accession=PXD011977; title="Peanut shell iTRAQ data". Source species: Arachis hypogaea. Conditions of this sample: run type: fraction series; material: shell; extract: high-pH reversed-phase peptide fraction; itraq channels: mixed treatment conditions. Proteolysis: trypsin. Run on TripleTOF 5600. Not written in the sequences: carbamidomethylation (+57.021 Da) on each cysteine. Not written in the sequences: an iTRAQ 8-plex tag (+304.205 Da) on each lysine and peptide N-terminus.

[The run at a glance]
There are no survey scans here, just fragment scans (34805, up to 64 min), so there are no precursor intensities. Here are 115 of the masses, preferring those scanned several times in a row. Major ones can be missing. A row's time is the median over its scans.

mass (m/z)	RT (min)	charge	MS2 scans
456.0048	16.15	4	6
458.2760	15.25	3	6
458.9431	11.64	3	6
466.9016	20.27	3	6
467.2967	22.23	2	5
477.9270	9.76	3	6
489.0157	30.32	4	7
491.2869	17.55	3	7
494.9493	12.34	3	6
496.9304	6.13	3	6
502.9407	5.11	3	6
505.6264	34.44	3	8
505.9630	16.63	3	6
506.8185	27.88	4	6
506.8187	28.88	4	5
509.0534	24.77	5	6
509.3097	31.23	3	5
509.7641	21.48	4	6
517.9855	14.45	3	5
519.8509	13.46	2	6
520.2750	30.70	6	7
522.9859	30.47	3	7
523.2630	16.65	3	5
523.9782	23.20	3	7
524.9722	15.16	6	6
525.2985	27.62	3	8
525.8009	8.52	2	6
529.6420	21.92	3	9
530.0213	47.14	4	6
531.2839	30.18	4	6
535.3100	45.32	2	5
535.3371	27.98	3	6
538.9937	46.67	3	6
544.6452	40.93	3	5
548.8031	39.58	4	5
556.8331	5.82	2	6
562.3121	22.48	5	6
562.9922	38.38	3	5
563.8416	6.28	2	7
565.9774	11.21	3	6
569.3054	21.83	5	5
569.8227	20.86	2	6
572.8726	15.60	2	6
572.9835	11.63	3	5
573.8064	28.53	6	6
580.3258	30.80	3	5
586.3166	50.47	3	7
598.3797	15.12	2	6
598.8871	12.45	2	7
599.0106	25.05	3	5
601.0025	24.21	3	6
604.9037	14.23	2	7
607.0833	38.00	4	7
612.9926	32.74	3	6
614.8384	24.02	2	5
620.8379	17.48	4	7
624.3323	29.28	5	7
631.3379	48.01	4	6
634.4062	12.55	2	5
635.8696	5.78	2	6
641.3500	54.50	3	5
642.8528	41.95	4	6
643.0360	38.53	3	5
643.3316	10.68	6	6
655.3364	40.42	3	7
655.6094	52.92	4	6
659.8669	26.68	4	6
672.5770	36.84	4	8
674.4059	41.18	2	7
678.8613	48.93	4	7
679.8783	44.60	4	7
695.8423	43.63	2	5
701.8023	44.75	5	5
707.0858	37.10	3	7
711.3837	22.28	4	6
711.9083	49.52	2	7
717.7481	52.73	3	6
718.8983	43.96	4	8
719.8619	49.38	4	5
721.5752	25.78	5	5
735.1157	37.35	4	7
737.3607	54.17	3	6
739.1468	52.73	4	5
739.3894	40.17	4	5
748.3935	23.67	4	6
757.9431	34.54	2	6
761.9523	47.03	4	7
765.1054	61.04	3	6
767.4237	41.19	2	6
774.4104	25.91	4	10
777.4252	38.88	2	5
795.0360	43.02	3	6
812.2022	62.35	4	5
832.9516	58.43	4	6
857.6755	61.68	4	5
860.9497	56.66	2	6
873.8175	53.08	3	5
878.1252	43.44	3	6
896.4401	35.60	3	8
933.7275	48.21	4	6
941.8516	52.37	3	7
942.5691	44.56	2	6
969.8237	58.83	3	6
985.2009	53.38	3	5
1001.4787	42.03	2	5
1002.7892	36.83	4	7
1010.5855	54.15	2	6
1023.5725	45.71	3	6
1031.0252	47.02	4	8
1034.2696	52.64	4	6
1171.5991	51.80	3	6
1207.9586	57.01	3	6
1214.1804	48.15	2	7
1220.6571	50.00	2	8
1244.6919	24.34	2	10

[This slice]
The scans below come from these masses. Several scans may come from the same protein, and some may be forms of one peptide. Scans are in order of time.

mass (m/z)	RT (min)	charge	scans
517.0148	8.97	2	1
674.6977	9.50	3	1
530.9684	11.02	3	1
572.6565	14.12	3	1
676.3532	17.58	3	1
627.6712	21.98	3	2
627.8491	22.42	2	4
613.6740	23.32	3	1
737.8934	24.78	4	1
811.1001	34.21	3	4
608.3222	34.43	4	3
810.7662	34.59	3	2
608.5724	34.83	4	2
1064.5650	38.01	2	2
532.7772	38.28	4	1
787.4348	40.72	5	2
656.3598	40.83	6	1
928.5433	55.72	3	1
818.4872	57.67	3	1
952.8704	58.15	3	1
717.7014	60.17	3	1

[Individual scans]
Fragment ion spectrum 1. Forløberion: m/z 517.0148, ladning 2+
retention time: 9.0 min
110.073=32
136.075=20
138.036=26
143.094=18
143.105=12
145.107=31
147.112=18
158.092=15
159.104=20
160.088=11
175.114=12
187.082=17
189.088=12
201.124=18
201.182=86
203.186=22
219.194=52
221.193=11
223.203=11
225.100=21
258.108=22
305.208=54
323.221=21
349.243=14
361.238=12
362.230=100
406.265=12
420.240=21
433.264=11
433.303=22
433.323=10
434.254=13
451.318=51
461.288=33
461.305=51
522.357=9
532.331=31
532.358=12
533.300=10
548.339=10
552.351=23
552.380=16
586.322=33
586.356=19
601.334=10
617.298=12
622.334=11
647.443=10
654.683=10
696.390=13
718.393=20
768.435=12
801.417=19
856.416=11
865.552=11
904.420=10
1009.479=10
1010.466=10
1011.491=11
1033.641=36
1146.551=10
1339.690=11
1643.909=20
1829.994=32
Best match: unidentified

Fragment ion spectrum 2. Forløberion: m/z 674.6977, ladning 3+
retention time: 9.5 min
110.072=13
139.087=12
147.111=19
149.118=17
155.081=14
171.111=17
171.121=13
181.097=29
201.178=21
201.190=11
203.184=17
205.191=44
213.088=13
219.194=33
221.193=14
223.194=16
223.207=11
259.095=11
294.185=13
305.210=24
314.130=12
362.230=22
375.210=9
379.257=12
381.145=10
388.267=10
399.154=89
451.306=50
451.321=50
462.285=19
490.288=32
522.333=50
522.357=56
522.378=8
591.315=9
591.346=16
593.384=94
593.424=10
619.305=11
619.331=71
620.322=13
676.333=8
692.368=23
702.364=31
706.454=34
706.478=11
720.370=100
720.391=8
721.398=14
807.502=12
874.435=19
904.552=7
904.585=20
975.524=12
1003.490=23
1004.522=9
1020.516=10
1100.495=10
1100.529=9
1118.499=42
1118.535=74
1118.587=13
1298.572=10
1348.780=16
Best match: GQETPGEDPTLAAK (confidence 99%)
From: Fibronectin type III-like domain-containing protein (Ahy_B04g070162, A0A444ZFA5)
Fragment annotation: 593.384 (y3); 399.154 (PGED internal); 1118.535 (b8); 619.331 (b3); 522.357 (y2); 451.321 (y1); 490.288 (b2); 702.364 (b4-H2O); 1003.490 (b7); 362.230 (b1); 904.585 (y6); 591.346 (a3); 706.478 (y4); 1100.529 (b8-H2O); 720.391 (b4)

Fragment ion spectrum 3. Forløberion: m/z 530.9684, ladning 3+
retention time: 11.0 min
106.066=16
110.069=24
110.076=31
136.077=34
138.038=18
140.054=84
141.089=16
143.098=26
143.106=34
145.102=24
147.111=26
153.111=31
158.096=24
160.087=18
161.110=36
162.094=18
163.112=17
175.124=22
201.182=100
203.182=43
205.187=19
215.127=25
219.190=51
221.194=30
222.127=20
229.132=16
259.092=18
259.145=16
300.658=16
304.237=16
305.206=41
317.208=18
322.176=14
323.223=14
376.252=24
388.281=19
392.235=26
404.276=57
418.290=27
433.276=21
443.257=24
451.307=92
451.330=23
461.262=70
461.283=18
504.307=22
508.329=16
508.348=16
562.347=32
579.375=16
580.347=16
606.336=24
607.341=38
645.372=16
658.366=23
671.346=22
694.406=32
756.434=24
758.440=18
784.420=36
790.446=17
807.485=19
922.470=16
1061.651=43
Best match: AFFNLENK (confidence 85%); else another sequence or form (confidence 15%)
From: rRNA biogenesis protein RRP5 (Ahy_A02g004987, A0A445E5L4)
Fragment annotation: 461.262 (y5²⁺); 784.420 (b4); 694.406 (y3); 756.434 (a4); 376.252 (b1); 807.485 (y4); 790.446 (y4-NH3)

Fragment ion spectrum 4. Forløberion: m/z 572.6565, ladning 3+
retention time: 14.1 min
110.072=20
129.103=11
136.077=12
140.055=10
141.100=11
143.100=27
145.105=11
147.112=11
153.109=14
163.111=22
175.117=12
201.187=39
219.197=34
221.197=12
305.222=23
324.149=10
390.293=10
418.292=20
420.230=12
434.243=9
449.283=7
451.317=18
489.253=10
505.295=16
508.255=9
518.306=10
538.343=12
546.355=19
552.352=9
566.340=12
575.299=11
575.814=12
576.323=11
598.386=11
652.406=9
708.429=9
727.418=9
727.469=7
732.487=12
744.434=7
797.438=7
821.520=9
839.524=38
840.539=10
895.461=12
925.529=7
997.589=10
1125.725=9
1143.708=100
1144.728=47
Best match: not identified

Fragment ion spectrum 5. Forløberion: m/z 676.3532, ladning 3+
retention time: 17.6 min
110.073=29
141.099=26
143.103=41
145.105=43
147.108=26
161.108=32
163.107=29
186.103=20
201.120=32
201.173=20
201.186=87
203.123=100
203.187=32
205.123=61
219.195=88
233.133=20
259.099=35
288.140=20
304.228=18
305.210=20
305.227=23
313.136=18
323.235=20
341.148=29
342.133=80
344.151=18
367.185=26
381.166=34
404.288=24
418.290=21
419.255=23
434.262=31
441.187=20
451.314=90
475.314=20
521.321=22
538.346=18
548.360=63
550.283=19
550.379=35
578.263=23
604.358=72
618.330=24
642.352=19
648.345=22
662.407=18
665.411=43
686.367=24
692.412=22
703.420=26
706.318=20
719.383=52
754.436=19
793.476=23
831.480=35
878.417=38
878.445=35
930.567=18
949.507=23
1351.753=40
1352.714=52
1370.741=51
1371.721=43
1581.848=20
Best match: no peptide assigned

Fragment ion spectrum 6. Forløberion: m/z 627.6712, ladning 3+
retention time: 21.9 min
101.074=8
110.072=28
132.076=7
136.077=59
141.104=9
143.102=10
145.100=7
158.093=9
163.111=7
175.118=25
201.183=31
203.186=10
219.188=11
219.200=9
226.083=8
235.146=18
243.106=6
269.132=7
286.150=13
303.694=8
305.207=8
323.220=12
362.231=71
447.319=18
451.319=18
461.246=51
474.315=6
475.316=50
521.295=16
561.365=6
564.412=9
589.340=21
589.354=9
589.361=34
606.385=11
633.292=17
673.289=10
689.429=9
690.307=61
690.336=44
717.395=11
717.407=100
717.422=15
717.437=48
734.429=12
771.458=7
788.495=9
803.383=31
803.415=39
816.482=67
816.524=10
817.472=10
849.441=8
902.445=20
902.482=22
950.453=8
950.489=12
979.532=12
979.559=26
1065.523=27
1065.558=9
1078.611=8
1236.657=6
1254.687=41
Best match: GINQVYVIGGDGTQR (confidence 99%)
From: ATP-dependent 6-phosphofructokinase (PFK, A0A445BU22)
Fragment annotation: 362.231 (b1); 816.482 (b5); 690.307 (y7); 136.077 (imm(Y)); 461.246 (y4); 475.316 (b2); 803.415 (y8); 589.361 (b3); 1065.523 (y10); 979.559 (b6); 175.118 (y1); 902.482 (y9); 447.319 (a2); 633.292 (y6); 717.422 (b4); 286.150 (y2-NH3); 673.289 (y7-NH3); 788.495 (a5); 158.093 (y1-NH3); 1078.611 (b7); 243.106 (NQ internal); 561.365 (a3)

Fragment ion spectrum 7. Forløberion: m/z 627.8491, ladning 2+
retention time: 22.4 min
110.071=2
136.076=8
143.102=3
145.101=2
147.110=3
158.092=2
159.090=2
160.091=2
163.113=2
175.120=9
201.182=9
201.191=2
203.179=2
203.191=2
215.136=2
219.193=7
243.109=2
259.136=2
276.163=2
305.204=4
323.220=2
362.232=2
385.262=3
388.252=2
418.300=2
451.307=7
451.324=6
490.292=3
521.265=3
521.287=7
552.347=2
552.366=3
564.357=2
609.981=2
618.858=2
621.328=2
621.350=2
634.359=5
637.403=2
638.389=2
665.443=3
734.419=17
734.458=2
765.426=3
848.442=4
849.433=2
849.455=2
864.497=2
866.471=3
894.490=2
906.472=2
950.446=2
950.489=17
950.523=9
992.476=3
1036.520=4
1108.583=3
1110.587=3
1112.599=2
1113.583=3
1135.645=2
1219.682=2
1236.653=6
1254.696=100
Best match: TDLMTITR (confidence 99%)
From: Fructose-1,6-bisphosphatase, cytosolic (Ahy_A05g021850, A0A444YX51)
Fragment annotation: 1254.696 (p); 734.419 (y6); 175.120 (y1); 521.287 (b2); 634.359 (b3); 848.442 (b5-H2O); 866.471 (b5); 490.292 (y4); 765.426 (b4); 618.858 (p-H2O²⁺); 849.455 (y7); 621.328 (y5); 259.136 (y2-NH3); 276.163 (y2); 158.092 (y1-NH3)

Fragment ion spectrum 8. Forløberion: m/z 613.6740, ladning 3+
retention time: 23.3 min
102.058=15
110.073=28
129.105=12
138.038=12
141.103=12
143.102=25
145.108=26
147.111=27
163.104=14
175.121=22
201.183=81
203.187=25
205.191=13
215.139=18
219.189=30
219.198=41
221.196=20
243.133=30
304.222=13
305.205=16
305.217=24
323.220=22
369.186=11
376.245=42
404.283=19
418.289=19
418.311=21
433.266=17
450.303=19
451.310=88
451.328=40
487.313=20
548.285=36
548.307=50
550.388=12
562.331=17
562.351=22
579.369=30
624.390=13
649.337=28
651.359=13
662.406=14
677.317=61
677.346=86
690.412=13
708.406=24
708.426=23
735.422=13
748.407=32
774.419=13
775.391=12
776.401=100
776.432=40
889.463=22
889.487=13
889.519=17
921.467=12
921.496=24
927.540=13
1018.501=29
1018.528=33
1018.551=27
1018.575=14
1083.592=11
Best match: AGDEVLEIEQK (confidence 99%)
From: Uncharacterized protein (Ahy_A01g000080, A0A445EJD7)
Fragment annotation: 776.401 (b5); 451.310 (y1); 677.346 (b4); 548.307 (b3); 376.245 (b1); 1018.528 (b7); 748.407 (a5); 579.369 (y2); 649.337 (a4); 708.426 (y3); 562.351 (y2-NH3); 433.266 (b2); 889.487 (b6); 690.412 (y3-H2O)

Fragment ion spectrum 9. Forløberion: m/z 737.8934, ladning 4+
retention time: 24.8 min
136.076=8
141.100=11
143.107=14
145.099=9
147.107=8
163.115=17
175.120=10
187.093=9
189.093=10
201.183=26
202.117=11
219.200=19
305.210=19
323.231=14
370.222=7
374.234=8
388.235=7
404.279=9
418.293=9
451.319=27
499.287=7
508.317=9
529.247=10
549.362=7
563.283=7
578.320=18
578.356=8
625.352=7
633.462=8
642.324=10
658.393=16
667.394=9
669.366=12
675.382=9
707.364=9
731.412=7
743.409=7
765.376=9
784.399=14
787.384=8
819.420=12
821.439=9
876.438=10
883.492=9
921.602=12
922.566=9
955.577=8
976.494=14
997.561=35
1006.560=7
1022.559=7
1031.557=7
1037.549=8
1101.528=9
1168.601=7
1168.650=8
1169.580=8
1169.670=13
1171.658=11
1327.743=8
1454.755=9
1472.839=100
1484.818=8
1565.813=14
Best match: KANCPSAGGN(deam)ANLSPLETLTPAR (confidence 30%); else KANCPSAGGNAN(deam)LSPLETLTPAR (confidence 10%); else KAN(deam)CPSAGGNANLSPLETLTPAR (confidence 5%); else another sequence or form (confidence 55%)
Too few site-determining ions to place the modification firmly.
From: Peroxidase (Ahy_A08g039956, A0A445BYE3), if the peptide is right
Fragment annotation (top candidate): 997.561 (y9); 305.210 (whole tag); 658.393 (y6); 976.494 (b14²⁺); 819.420 (b11²⁺); 669.366 (b7²⁺); 175.120 (y1); 876.438 (b12²⁺); 922.566 (b3); 883.492 (y8-NH3); 625.352 (b6-NH3²⁺); 499.287 (y9²⁺)

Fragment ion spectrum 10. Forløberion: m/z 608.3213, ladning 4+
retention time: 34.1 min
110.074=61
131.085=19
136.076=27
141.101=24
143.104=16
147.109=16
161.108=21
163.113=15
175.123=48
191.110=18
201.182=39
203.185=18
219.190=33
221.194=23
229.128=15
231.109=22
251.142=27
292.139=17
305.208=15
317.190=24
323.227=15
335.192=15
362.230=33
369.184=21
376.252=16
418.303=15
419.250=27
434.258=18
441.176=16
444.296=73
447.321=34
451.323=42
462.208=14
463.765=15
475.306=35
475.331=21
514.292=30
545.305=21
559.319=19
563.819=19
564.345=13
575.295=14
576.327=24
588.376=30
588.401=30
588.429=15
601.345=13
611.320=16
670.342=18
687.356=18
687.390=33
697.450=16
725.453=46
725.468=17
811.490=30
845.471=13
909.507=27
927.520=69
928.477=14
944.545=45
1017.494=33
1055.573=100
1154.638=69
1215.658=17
Best match: GLLHSDQVLFNGGTQDGLVR (confidence 90%)
From: Peroxidase (Ahy_A08g039956, A0A445BYE3)
Fragment annotation: 1055.573 (b7); 444.296 (y4); 1154.638 (b8); 927.520 (b6); 110.074 (imm(H)); 447.321 (a2); 362.230 (b1); 687.390 (y6); 588.401 (b3); 909.507 (b6-H2O); 559.319 (y5); 670.342 (y6-NH3); 725.468 (b4); 1215.658 (p²⁺); 335.192 (y6-H2O²⁺)

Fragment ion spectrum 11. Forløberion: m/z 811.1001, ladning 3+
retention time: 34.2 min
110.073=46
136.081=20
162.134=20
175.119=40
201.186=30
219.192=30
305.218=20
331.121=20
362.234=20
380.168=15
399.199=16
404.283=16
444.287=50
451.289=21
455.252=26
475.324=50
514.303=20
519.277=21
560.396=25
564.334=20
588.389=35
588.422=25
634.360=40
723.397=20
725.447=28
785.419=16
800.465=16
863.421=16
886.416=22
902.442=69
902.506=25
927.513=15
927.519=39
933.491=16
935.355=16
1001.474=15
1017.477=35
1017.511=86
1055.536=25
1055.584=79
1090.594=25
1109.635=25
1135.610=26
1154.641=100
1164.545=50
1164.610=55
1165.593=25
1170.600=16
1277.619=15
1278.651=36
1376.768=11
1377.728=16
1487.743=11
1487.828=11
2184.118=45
Relative to scan 10, the neutral mass is about 1.02 Da heavier. Shared peaks include that scan's b1, b6, b7, b8 and y4.
Best match: GLLHSDQVLFN(deam)GGTQDGLVR (confidence 75%); else GLLHSDQVLFNGGTQ(deam)DGLVR (confidence 15%)
From: Peroxidase (Ahy_A08g039956, A0A445BYE3)
Fragment annotation (top candidate): 1154.641 (b8); 1017.511 (y10); 1055.584 (b7); 444.287 (y4); 1164.545 (y11); 475.324 (b2); 110.073 (imm(H)); 634.360 (b9²⁺); 175.119 (y1); 927.519 (b6); 725.447 (b4); 455.252 (b6-H2O²⁺); 519.277 (b7-H2O²⁺); 362.234 (b1); 785.419 (b12-NH3²⁺); 1487.743 (y14-NH3)

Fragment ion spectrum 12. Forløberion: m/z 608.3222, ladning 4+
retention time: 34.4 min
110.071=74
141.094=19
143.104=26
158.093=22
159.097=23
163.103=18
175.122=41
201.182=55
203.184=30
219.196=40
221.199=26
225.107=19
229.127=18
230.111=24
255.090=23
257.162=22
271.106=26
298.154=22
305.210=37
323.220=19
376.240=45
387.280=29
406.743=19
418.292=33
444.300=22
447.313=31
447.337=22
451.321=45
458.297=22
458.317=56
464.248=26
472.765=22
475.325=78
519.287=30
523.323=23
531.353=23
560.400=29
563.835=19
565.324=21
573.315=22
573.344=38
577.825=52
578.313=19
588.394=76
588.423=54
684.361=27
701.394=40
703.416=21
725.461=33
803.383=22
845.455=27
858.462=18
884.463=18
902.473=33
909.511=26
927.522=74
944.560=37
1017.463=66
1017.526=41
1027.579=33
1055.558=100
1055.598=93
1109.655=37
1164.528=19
Best match: GLLHSDQVLFNGGSQDALVR (confidence 90%)
Fragment annotation: 1055.598 (b7); 475.325 (b2); 588.394 (b3); 110.071 (imm(H)); 927.522 (b6); 458.317 (y4); 577.825 (b8²⁺); 175.122 (y1); 701.394 (y6); 573.344 (y5); 725.461 (b4); 902.473 (y9); 519.287 (b7-H2O²⁺); 560.400 (a3); 845.455 (y8); 684.361 (y6-NH3); 909.511 (b6-H2O); 257.162 (y2-NH3); 158.093 (y1-NH3); 406.743 (b5²⁺); 884.463 (y9-H2O)

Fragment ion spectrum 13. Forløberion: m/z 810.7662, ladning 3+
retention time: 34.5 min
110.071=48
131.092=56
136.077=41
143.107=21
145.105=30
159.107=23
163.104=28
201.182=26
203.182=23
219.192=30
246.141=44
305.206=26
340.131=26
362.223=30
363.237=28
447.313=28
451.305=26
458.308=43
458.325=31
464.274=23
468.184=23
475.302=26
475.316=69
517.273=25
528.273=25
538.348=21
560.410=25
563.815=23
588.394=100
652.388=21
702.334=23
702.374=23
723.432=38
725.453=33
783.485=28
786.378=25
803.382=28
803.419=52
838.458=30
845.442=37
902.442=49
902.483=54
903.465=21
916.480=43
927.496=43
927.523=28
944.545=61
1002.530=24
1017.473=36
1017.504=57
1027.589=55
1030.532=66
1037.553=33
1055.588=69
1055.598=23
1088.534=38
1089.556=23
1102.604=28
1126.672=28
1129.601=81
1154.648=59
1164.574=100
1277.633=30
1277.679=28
Same neutral mass as scan 12, at another charge and at about the same time. The peaks in common include that scan's b2, b3, b4, b6, b7, y4, y8 and y9.
Best match: GLLHSDQVLFNGGSQDALVR (confidence 80%); else another sequence or form (confidence 20%)
Fragment annotation: 588.394 (b3); 475.316 (b2); 1055.588 (b7); 1154.648 (b8); 1027.589 (a7); 902.483 (y9); 110.071 (imm(H)); 458.308 (y4); 845.442 (y8); 1037.553 (b7-H2O); 725.453 (b4); 363.237 (b4²⁺); 927.523 (b6); 560.410 (a3); 468.184 (HSDQ internal)

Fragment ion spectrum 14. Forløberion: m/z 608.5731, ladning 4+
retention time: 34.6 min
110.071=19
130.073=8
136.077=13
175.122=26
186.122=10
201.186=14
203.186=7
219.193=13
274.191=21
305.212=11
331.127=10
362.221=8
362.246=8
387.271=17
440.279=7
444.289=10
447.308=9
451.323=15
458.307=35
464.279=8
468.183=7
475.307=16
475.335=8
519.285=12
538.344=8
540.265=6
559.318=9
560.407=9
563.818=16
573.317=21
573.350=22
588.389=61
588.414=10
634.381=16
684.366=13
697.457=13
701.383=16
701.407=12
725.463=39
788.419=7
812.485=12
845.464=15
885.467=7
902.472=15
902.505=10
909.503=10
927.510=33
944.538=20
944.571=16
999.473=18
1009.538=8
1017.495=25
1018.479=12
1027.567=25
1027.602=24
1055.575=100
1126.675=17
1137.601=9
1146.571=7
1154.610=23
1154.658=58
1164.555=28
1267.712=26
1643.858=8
Against scan 10, the neutral mass is about 1.01 Da heavier. The peaks in common include scan 10's b4, b6, b7, b8, y4 and y5.
Best match: GLLHSDQVLFN(deam)GGTQDGLVR (confidence 95%)
From: Peroxidase (Ahy_A08g039956, A0A445BYE3)
Fragment annotation: 1055.575 (b7); 1154.658 (b8); 725.463 (b4); 927.510 (b6); 1164.555 (y11); 175.122 (y1); 1267.712 (b9); 1017.495 (y10); 274.191 (y2); 110.071 (imm(H)); 999.473 (y10-H2O); 387.271 (y3); 634.381 (b9²⁺); 845.464 (y8); 902.472 (y9); 812.485 (b5); 519.285 (b7-H2O²⁺); 305.212 (whole tag); 909.503 (b6-H2O); 444.289 (y4); 331.127 (SDQ internal); 560.407 (a3); 1137.601 (b8-NH3); 559.318 (y5); 1643.858 (b13); 788.419 (y7); 468.183 (HSDQ internal); 1146.571 (y11-H2O)

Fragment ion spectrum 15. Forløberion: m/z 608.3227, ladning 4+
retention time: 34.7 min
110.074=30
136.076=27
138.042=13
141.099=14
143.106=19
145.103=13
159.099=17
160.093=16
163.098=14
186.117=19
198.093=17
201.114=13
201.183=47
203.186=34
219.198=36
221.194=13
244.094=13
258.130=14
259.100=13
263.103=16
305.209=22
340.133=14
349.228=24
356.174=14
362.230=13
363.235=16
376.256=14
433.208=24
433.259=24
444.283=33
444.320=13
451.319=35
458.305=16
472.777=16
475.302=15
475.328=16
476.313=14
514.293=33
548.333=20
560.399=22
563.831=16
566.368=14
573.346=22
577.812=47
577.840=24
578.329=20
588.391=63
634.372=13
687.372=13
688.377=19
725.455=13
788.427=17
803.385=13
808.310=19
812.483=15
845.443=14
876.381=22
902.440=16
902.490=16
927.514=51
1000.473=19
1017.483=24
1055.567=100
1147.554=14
The same precursor as scan 12 and at about the same time. Recurring here: that scan's b3, b4, b6, b8²⁺, y5 and y8.
Best match: GLLHSDQVLFNGGSQDALVR (confidence 75%); else GLLHSDQVLFNGGTQDGLVR (confidence 10%); else another sequence or form (confidence 15%)
Different peptides fit this precursor.
Fragment annotation (top candidate): 1055.567 (b7); 588.391 (b3); 927.514 (b6); 577.812 (b8²⁺); 110.074 (imm(H)); 573.346 (y5); 560.399 (a3); 305.209 (whole tag); 688.377 (y13²⁺); 788.427 (y7); 363.235 (b4²⁺); 458.305 (y4); 812.483 (b5); 845.443 (y8); 362.230 (b1); 634.372 (b9²⁺); 725.455 (b4)

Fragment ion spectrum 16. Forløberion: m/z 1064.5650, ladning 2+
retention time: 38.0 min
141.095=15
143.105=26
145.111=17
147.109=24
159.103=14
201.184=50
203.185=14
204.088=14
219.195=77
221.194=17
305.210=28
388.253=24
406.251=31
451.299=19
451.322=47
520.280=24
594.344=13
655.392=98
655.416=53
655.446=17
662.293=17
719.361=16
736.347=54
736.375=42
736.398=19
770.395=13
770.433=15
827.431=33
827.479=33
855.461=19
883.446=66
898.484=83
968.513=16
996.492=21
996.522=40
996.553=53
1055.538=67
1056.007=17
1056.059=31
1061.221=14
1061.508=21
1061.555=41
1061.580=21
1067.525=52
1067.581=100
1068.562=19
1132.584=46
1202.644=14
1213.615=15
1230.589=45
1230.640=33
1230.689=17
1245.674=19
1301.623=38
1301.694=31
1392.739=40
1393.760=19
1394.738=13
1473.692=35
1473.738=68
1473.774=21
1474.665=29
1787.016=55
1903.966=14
Best match: TNTDFLAYAGDGFK (confidence 99%)
From: 23 kDa subunit of oxygen evolving system of photosystem II (Ahy_A07g031437, A0A445C3V2)
Fragment annotation: 1067.581 (b7); 898.484 (y6); 1473.738 (b11); 1055.538 (p-H2O²⁺); 883.446 (b5); 655.416 (y3); 451.322 (y1); 1132.584 (y8); 736.375 (b4); 1061.555 (y7); 996.522 (b6); 1392.739 (y10); 1230.640 (b8); 1056.059 (p-NH3²⁺); 305.210 (whole tag); 1245.674 (y9); 719.361 (b4-NH3); 770.433 (y4); 1213.615 (b8-NH3)

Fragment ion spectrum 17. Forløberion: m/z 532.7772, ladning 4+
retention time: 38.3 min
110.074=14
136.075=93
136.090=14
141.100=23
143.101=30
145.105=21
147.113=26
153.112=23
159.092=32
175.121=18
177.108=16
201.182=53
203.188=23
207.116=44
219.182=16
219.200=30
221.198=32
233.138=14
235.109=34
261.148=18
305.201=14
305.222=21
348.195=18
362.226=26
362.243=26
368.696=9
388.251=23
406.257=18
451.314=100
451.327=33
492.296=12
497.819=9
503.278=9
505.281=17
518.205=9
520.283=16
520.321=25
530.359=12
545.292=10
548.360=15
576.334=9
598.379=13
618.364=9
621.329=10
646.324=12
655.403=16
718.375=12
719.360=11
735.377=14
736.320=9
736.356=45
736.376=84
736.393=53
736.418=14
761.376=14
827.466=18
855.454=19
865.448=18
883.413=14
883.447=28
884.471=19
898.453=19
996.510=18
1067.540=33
The same neutral mass as scan 16, at another charge and at about the same time. The peaks in common include that scan's b4, b5, b6, y1 and y3.
Best match: TNTDFLAYAGDGFK (confidence 99%)
From: 23 kDa subunit of oxygen evolving system of photosystem II (Ahy_A07g031437, A0A445C3V2)
Fragment annotation: 451.314 (y1); 136.075 (imm(Y)); 736.376 (b4); 1067.540 (b7); 883.447 (b5); 827.466 (y5); 865.448 (b5-H2O); 406.257 (b1); 996.510 (b6); 655.403 (y3); 598.379 (y2); 718.375 (b4-H2O); 492.296 (a2); 719.360 (b4-NH3); 503.278 (b2-NH3)

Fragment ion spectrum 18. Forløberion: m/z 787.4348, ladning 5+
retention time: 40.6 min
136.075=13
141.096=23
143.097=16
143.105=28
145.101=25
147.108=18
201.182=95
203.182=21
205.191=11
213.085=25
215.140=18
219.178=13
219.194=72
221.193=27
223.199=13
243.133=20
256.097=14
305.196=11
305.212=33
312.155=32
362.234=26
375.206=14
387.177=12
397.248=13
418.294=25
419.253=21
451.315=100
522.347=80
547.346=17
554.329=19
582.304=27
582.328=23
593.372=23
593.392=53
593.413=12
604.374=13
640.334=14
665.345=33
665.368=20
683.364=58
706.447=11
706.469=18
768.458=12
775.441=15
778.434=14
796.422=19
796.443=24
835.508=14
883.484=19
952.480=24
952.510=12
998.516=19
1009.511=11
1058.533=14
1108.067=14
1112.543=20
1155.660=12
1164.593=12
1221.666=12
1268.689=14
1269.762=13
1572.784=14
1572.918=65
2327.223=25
Best match: GGYTISDNSTGNKPDVILIGTGSELEIAAK (confidence 99%)
From: transketolase (Ahy_A02g005400, A0A445E6W9)
Fragment annotation: 451.315 (y1); 522.347 (y2); 683.364 (b4); 593.392 (y3); 665.345 (b4-H2O); 305.212 (whole tag); 312.155 (PDV internal); 362.234 (b1); 796.443 (b5); 582.328 (b3); 419.253 (b2); 1112.543 (b8); 554.329 (a3); 998.516 (b7); 883.484 (b6); 706.469 (y4); 778.434 (b5-H2O); 835.508 (y5); 1108.067 (b16²⁺); 1058.533 (b15²⁺); 1268.689 (b19-H2O²⁺); 136.075 (imm(Y)); 952.510 (b13²⁺); 1164.593 (b17²⁺)

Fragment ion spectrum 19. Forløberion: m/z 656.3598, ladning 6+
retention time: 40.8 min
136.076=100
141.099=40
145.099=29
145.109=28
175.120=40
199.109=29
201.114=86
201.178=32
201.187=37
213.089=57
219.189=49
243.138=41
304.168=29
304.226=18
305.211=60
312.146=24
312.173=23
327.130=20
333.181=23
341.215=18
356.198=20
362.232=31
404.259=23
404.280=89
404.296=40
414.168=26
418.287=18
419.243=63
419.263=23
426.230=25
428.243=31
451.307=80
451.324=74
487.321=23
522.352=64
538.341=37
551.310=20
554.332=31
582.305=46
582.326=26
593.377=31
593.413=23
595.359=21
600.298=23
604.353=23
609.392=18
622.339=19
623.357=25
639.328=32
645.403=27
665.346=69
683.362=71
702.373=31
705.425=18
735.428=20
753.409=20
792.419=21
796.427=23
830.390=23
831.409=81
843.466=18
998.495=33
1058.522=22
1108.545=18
The same neutral mass as scan 18, at another charge and at about the same time. Recurring here: scan 18's b1, b2, b3, b4, b7, b15²⁺, y1 and y2.
Best match: GGYTISDNSTGNKPDVILIGTGSELEIAAK (confidence 90%)
From: transketolase (Ahy_A02g005400, A0A445E6W9)
Fragment annotation: 136.076 (imm(Y)); 451.324 (y1); 683.362 (b4); 665.346 (b4-H2O); 522.352 (y2); 305.211 (whole tag); 998.495 (b7); 554.332 (a3); 362.232 (b1); 582.326 (b3); 419.263 (b2); 1058.522 (b15²⁺)

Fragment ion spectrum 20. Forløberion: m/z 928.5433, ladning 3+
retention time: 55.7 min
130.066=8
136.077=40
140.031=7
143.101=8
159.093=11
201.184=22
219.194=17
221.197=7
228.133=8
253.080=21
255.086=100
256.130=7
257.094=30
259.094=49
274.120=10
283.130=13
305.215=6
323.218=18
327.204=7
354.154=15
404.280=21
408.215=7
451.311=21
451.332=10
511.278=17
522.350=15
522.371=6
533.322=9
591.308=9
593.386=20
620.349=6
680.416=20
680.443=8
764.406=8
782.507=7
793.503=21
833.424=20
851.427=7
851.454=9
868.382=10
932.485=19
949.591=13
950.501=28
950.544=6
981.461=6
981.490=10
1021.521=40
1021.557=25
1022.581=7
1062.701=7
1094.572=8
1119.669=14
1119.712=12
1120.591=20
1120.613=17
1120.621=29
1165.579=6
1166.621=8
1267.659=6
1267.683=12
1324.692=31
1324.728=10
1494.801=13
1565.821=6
Best match: VESGSSVAVFGLGAVGLGVISAAK (confidence 99%)
From: Enoyl reductase (ER) domain-containing protein (Ahy_B03g067565, A0A445A786)
Fragment annotation: 1324.692 (b11); 950.501 (b7); 1021.557 (b8); 793.503 (y5); 404.280 (b1); 451.311 (y1); 593.386 (y3); 680.416 (y4); 833.424 (b6-H2O); 932.485 (b7-H2O); 1120.613 (b9); 522.350 (y2); 949.591 (y7); 1494.801 (b13); 1119.712 (y9); 1267.683 (b10); 533.322 (b2); 851.454 (b6); 764.406 (b5); 228.133 (GLG internal); 1062.701 (y8); 620.349 (b3); 1565.821 (b14)

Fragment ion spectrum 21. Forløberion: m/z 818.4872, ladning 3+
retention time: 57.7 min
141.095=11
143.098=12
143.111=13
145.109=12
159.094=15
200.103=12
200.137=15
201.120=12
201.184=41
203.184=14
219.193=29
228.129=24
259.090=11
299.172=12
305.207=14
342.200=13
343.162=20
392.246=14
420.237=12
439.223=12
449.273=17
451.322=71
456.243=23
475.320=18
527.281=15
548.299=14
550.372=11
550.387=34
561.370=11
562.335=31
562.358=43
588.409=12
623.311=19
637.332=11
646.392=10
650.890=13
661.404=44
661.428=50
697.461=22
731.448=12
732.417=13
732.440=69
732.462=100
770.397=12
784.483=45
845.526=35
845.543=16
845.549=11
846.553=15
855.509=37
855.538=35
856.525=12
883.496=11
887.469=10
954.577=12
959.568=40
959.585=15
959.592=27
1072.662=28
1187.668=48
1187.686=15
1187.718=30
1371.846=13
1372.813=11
Best match: SGLVALNLDLAQVASFVK (confidence 99%)
From: ATP citrate synthase (Ahy_A05g025243, A0A445D8E6)
Fragment annotation: 732.462 (b5); 451.322 (y1); 661.428 (b4); 784.483 (y4); 562.358 (b3); 855.538 (y5); 550.387 (y2); 1072.662 (b8); 456.243 (LNLD internal); 697.461 (y3); 343.162 (NLD internal); 449.273 (b2); 845.543 (b6); 1187.686 (b9); 846.553 (b6 13C); 959.585 (b7); 392.246 (b1); 954.577 (y6); 299.172 (ALN internal)

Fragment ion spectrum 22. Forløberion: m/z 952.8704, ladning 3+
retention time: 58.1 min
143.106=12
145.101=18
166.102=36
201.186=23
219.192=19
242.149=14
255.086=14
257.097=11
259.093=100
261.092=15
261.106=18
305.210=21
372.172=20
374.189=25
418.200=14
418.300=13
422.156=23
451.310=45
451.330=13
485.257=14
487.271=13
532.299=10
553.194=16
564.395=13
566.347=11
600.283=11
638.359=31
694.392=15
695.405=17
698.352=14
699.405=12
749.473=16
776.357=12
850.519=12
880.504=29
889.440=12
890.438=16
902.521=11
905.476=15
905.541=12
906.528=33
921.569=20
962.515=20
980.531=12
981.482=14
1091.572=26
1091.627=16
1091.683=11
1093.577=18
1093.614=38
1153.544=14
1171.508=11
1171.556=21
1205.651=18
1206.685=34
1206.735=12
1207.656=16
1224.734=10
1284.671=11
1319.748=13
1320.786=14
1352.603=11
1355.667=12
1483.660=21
Best match: WFPASSLILQSTDLLSVQDK (confidence 90%)
From: AB hydrolase-1 domain-containing protein (Ahy_A06g028183, A0A445CQG9)
Fragment annotation: 451.310 (y1); 1093.614 (b7); 1206.685 (b8); 638.359 (b2); 880.504 (y5); 962.515 (b6-H2O); 694.392 (y3); 1319.748 (b9); 980.531 (b6); 566.347 (y2)

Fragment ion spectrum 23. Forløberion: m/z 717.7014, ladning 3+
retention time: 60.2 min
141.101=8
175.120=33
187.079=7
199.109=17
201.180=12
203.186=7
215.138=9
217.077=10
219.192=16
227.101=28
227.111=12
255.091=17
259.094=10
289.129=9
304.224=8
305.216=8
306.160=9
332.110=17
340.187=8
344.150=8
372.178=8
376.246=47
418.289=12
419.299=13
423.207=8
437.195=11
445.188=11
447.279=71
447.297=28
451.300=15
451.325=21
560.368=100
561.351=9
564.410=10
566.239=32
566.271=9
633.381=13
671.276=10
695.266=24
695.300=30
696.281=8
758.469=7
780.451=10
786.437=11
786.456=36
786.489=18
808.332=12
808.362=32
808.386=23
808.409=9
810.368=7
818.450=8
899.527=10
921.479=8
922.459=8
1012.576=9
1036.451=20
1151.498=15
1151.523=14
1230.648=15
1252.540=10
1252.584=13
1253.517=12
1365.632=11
Best match: AALPELTDDLLEEMMR (confidence 99%)
From: Cyanate hydratase (CYN, A0A445C6Z5)
Fragment annotation: 560.368 (b3); 447.279 (b2); 376.246 (b1); 786.456 (b5); 175.120 (y1); 808.362 (y6); 566.239 (y4); 227.101 (PE internal); 695.266 (y5); 1151.498 (y9); 1230.648 (b9); 445.188 (LTDD internal); 1365.632 (y11); 437.195 (y3); 1252.540 (y10); 899.527 (b6); 215.138 (LT internal); 306.160 (y2); 289.129 (y2-NH3); 758.469 (a5)

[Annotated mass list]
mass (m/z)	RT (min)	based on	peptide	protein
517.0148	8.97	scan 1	unknown	-
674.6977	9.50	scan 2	GQETPGEDPTLAAK	Fibronectin type III-like domain-containing protein (A0A444ZFA5)
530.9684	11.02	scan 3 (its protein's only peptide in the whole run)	AFFNLENK	rRNA biogenesis protein RRP5 (A0A445E5L4) (rests on one peptide)
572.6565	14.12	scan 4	unknown	-
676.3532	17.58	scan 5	unknown	-
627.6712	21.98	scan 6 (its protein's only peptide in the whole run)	GINQVYVIGGDGTQR	PFK (rests on one peptide)
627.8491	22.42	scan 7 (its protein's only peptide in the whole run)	TDLMTITR	Fructose-1,6-bisphosphatase, cytosolic (A0A444YX51) (rests on one peptide)
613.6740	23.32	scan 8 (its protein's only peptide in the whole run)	AGDEVLEIEQK	Uncharacterized protein (A0A445EJD7) (rests on one peptide)
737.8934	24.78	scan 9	KANCPSAGGN(deam)ANLSPLETLTPAR (only a guess)	Peroxidase (A0A445BYE3), if the peptide is right
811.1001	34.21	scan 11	GLLHSDQVLFN(deam)GGTQDGLVR (uncertain)	Peroxidase (A0A445BYE3)
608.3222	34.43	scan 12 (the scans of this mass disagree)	GLLHSDQVLFNGGSQDALVR	-
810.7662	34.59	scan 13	GLLHSDQVLFNGGSQDALVR (uncertain)	-
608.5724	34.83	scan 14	GLLHSDQVLFN(deam)GGTQDGLVR	Peroxidase (A0A445BYE3)
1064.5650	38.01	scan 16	TNTDFLAYAGDGFK	23 kDa subunit of oxygen evolving system of photosystem II (A0A445C3V2)
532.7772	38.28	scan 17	TNTDFLAYAGDGFK	23 kDa subunit of oxygen evolving system of photosystem II (A0A445C3V2)
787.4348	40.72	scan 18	GGYTISDNSTGNKPDVILIGTGSELEIAAK	transketolase (A0A445E6W9)
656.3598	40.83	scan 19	GGYTISDNSTGNKPDVILIGTGSELEIAAK	transketolase (A0A445E6W9)
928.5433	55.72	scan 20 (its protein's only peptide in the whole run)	VESGSSVAVFGLGAVGLGVISAAK	Enoyl reductase (ER) domain-containing protein (A0A445A786) (rests on one peptide)
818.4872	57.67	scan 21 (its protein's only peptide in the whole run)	SGLVALNLDLAQVASFVK	ATP citrate synthase (A0A445D8E6) (rests on one peptide)
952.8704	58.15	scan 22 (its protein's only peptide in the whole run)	WFPASSLILQSTDLLSVQDK	AB hydrolase-1 domain-containing protein (A0A445CQG9) (rests on one peptide)
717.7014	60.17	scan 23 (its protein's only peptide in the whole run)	AALPELTDDLLEEMMR	CYN (rests on one peptide)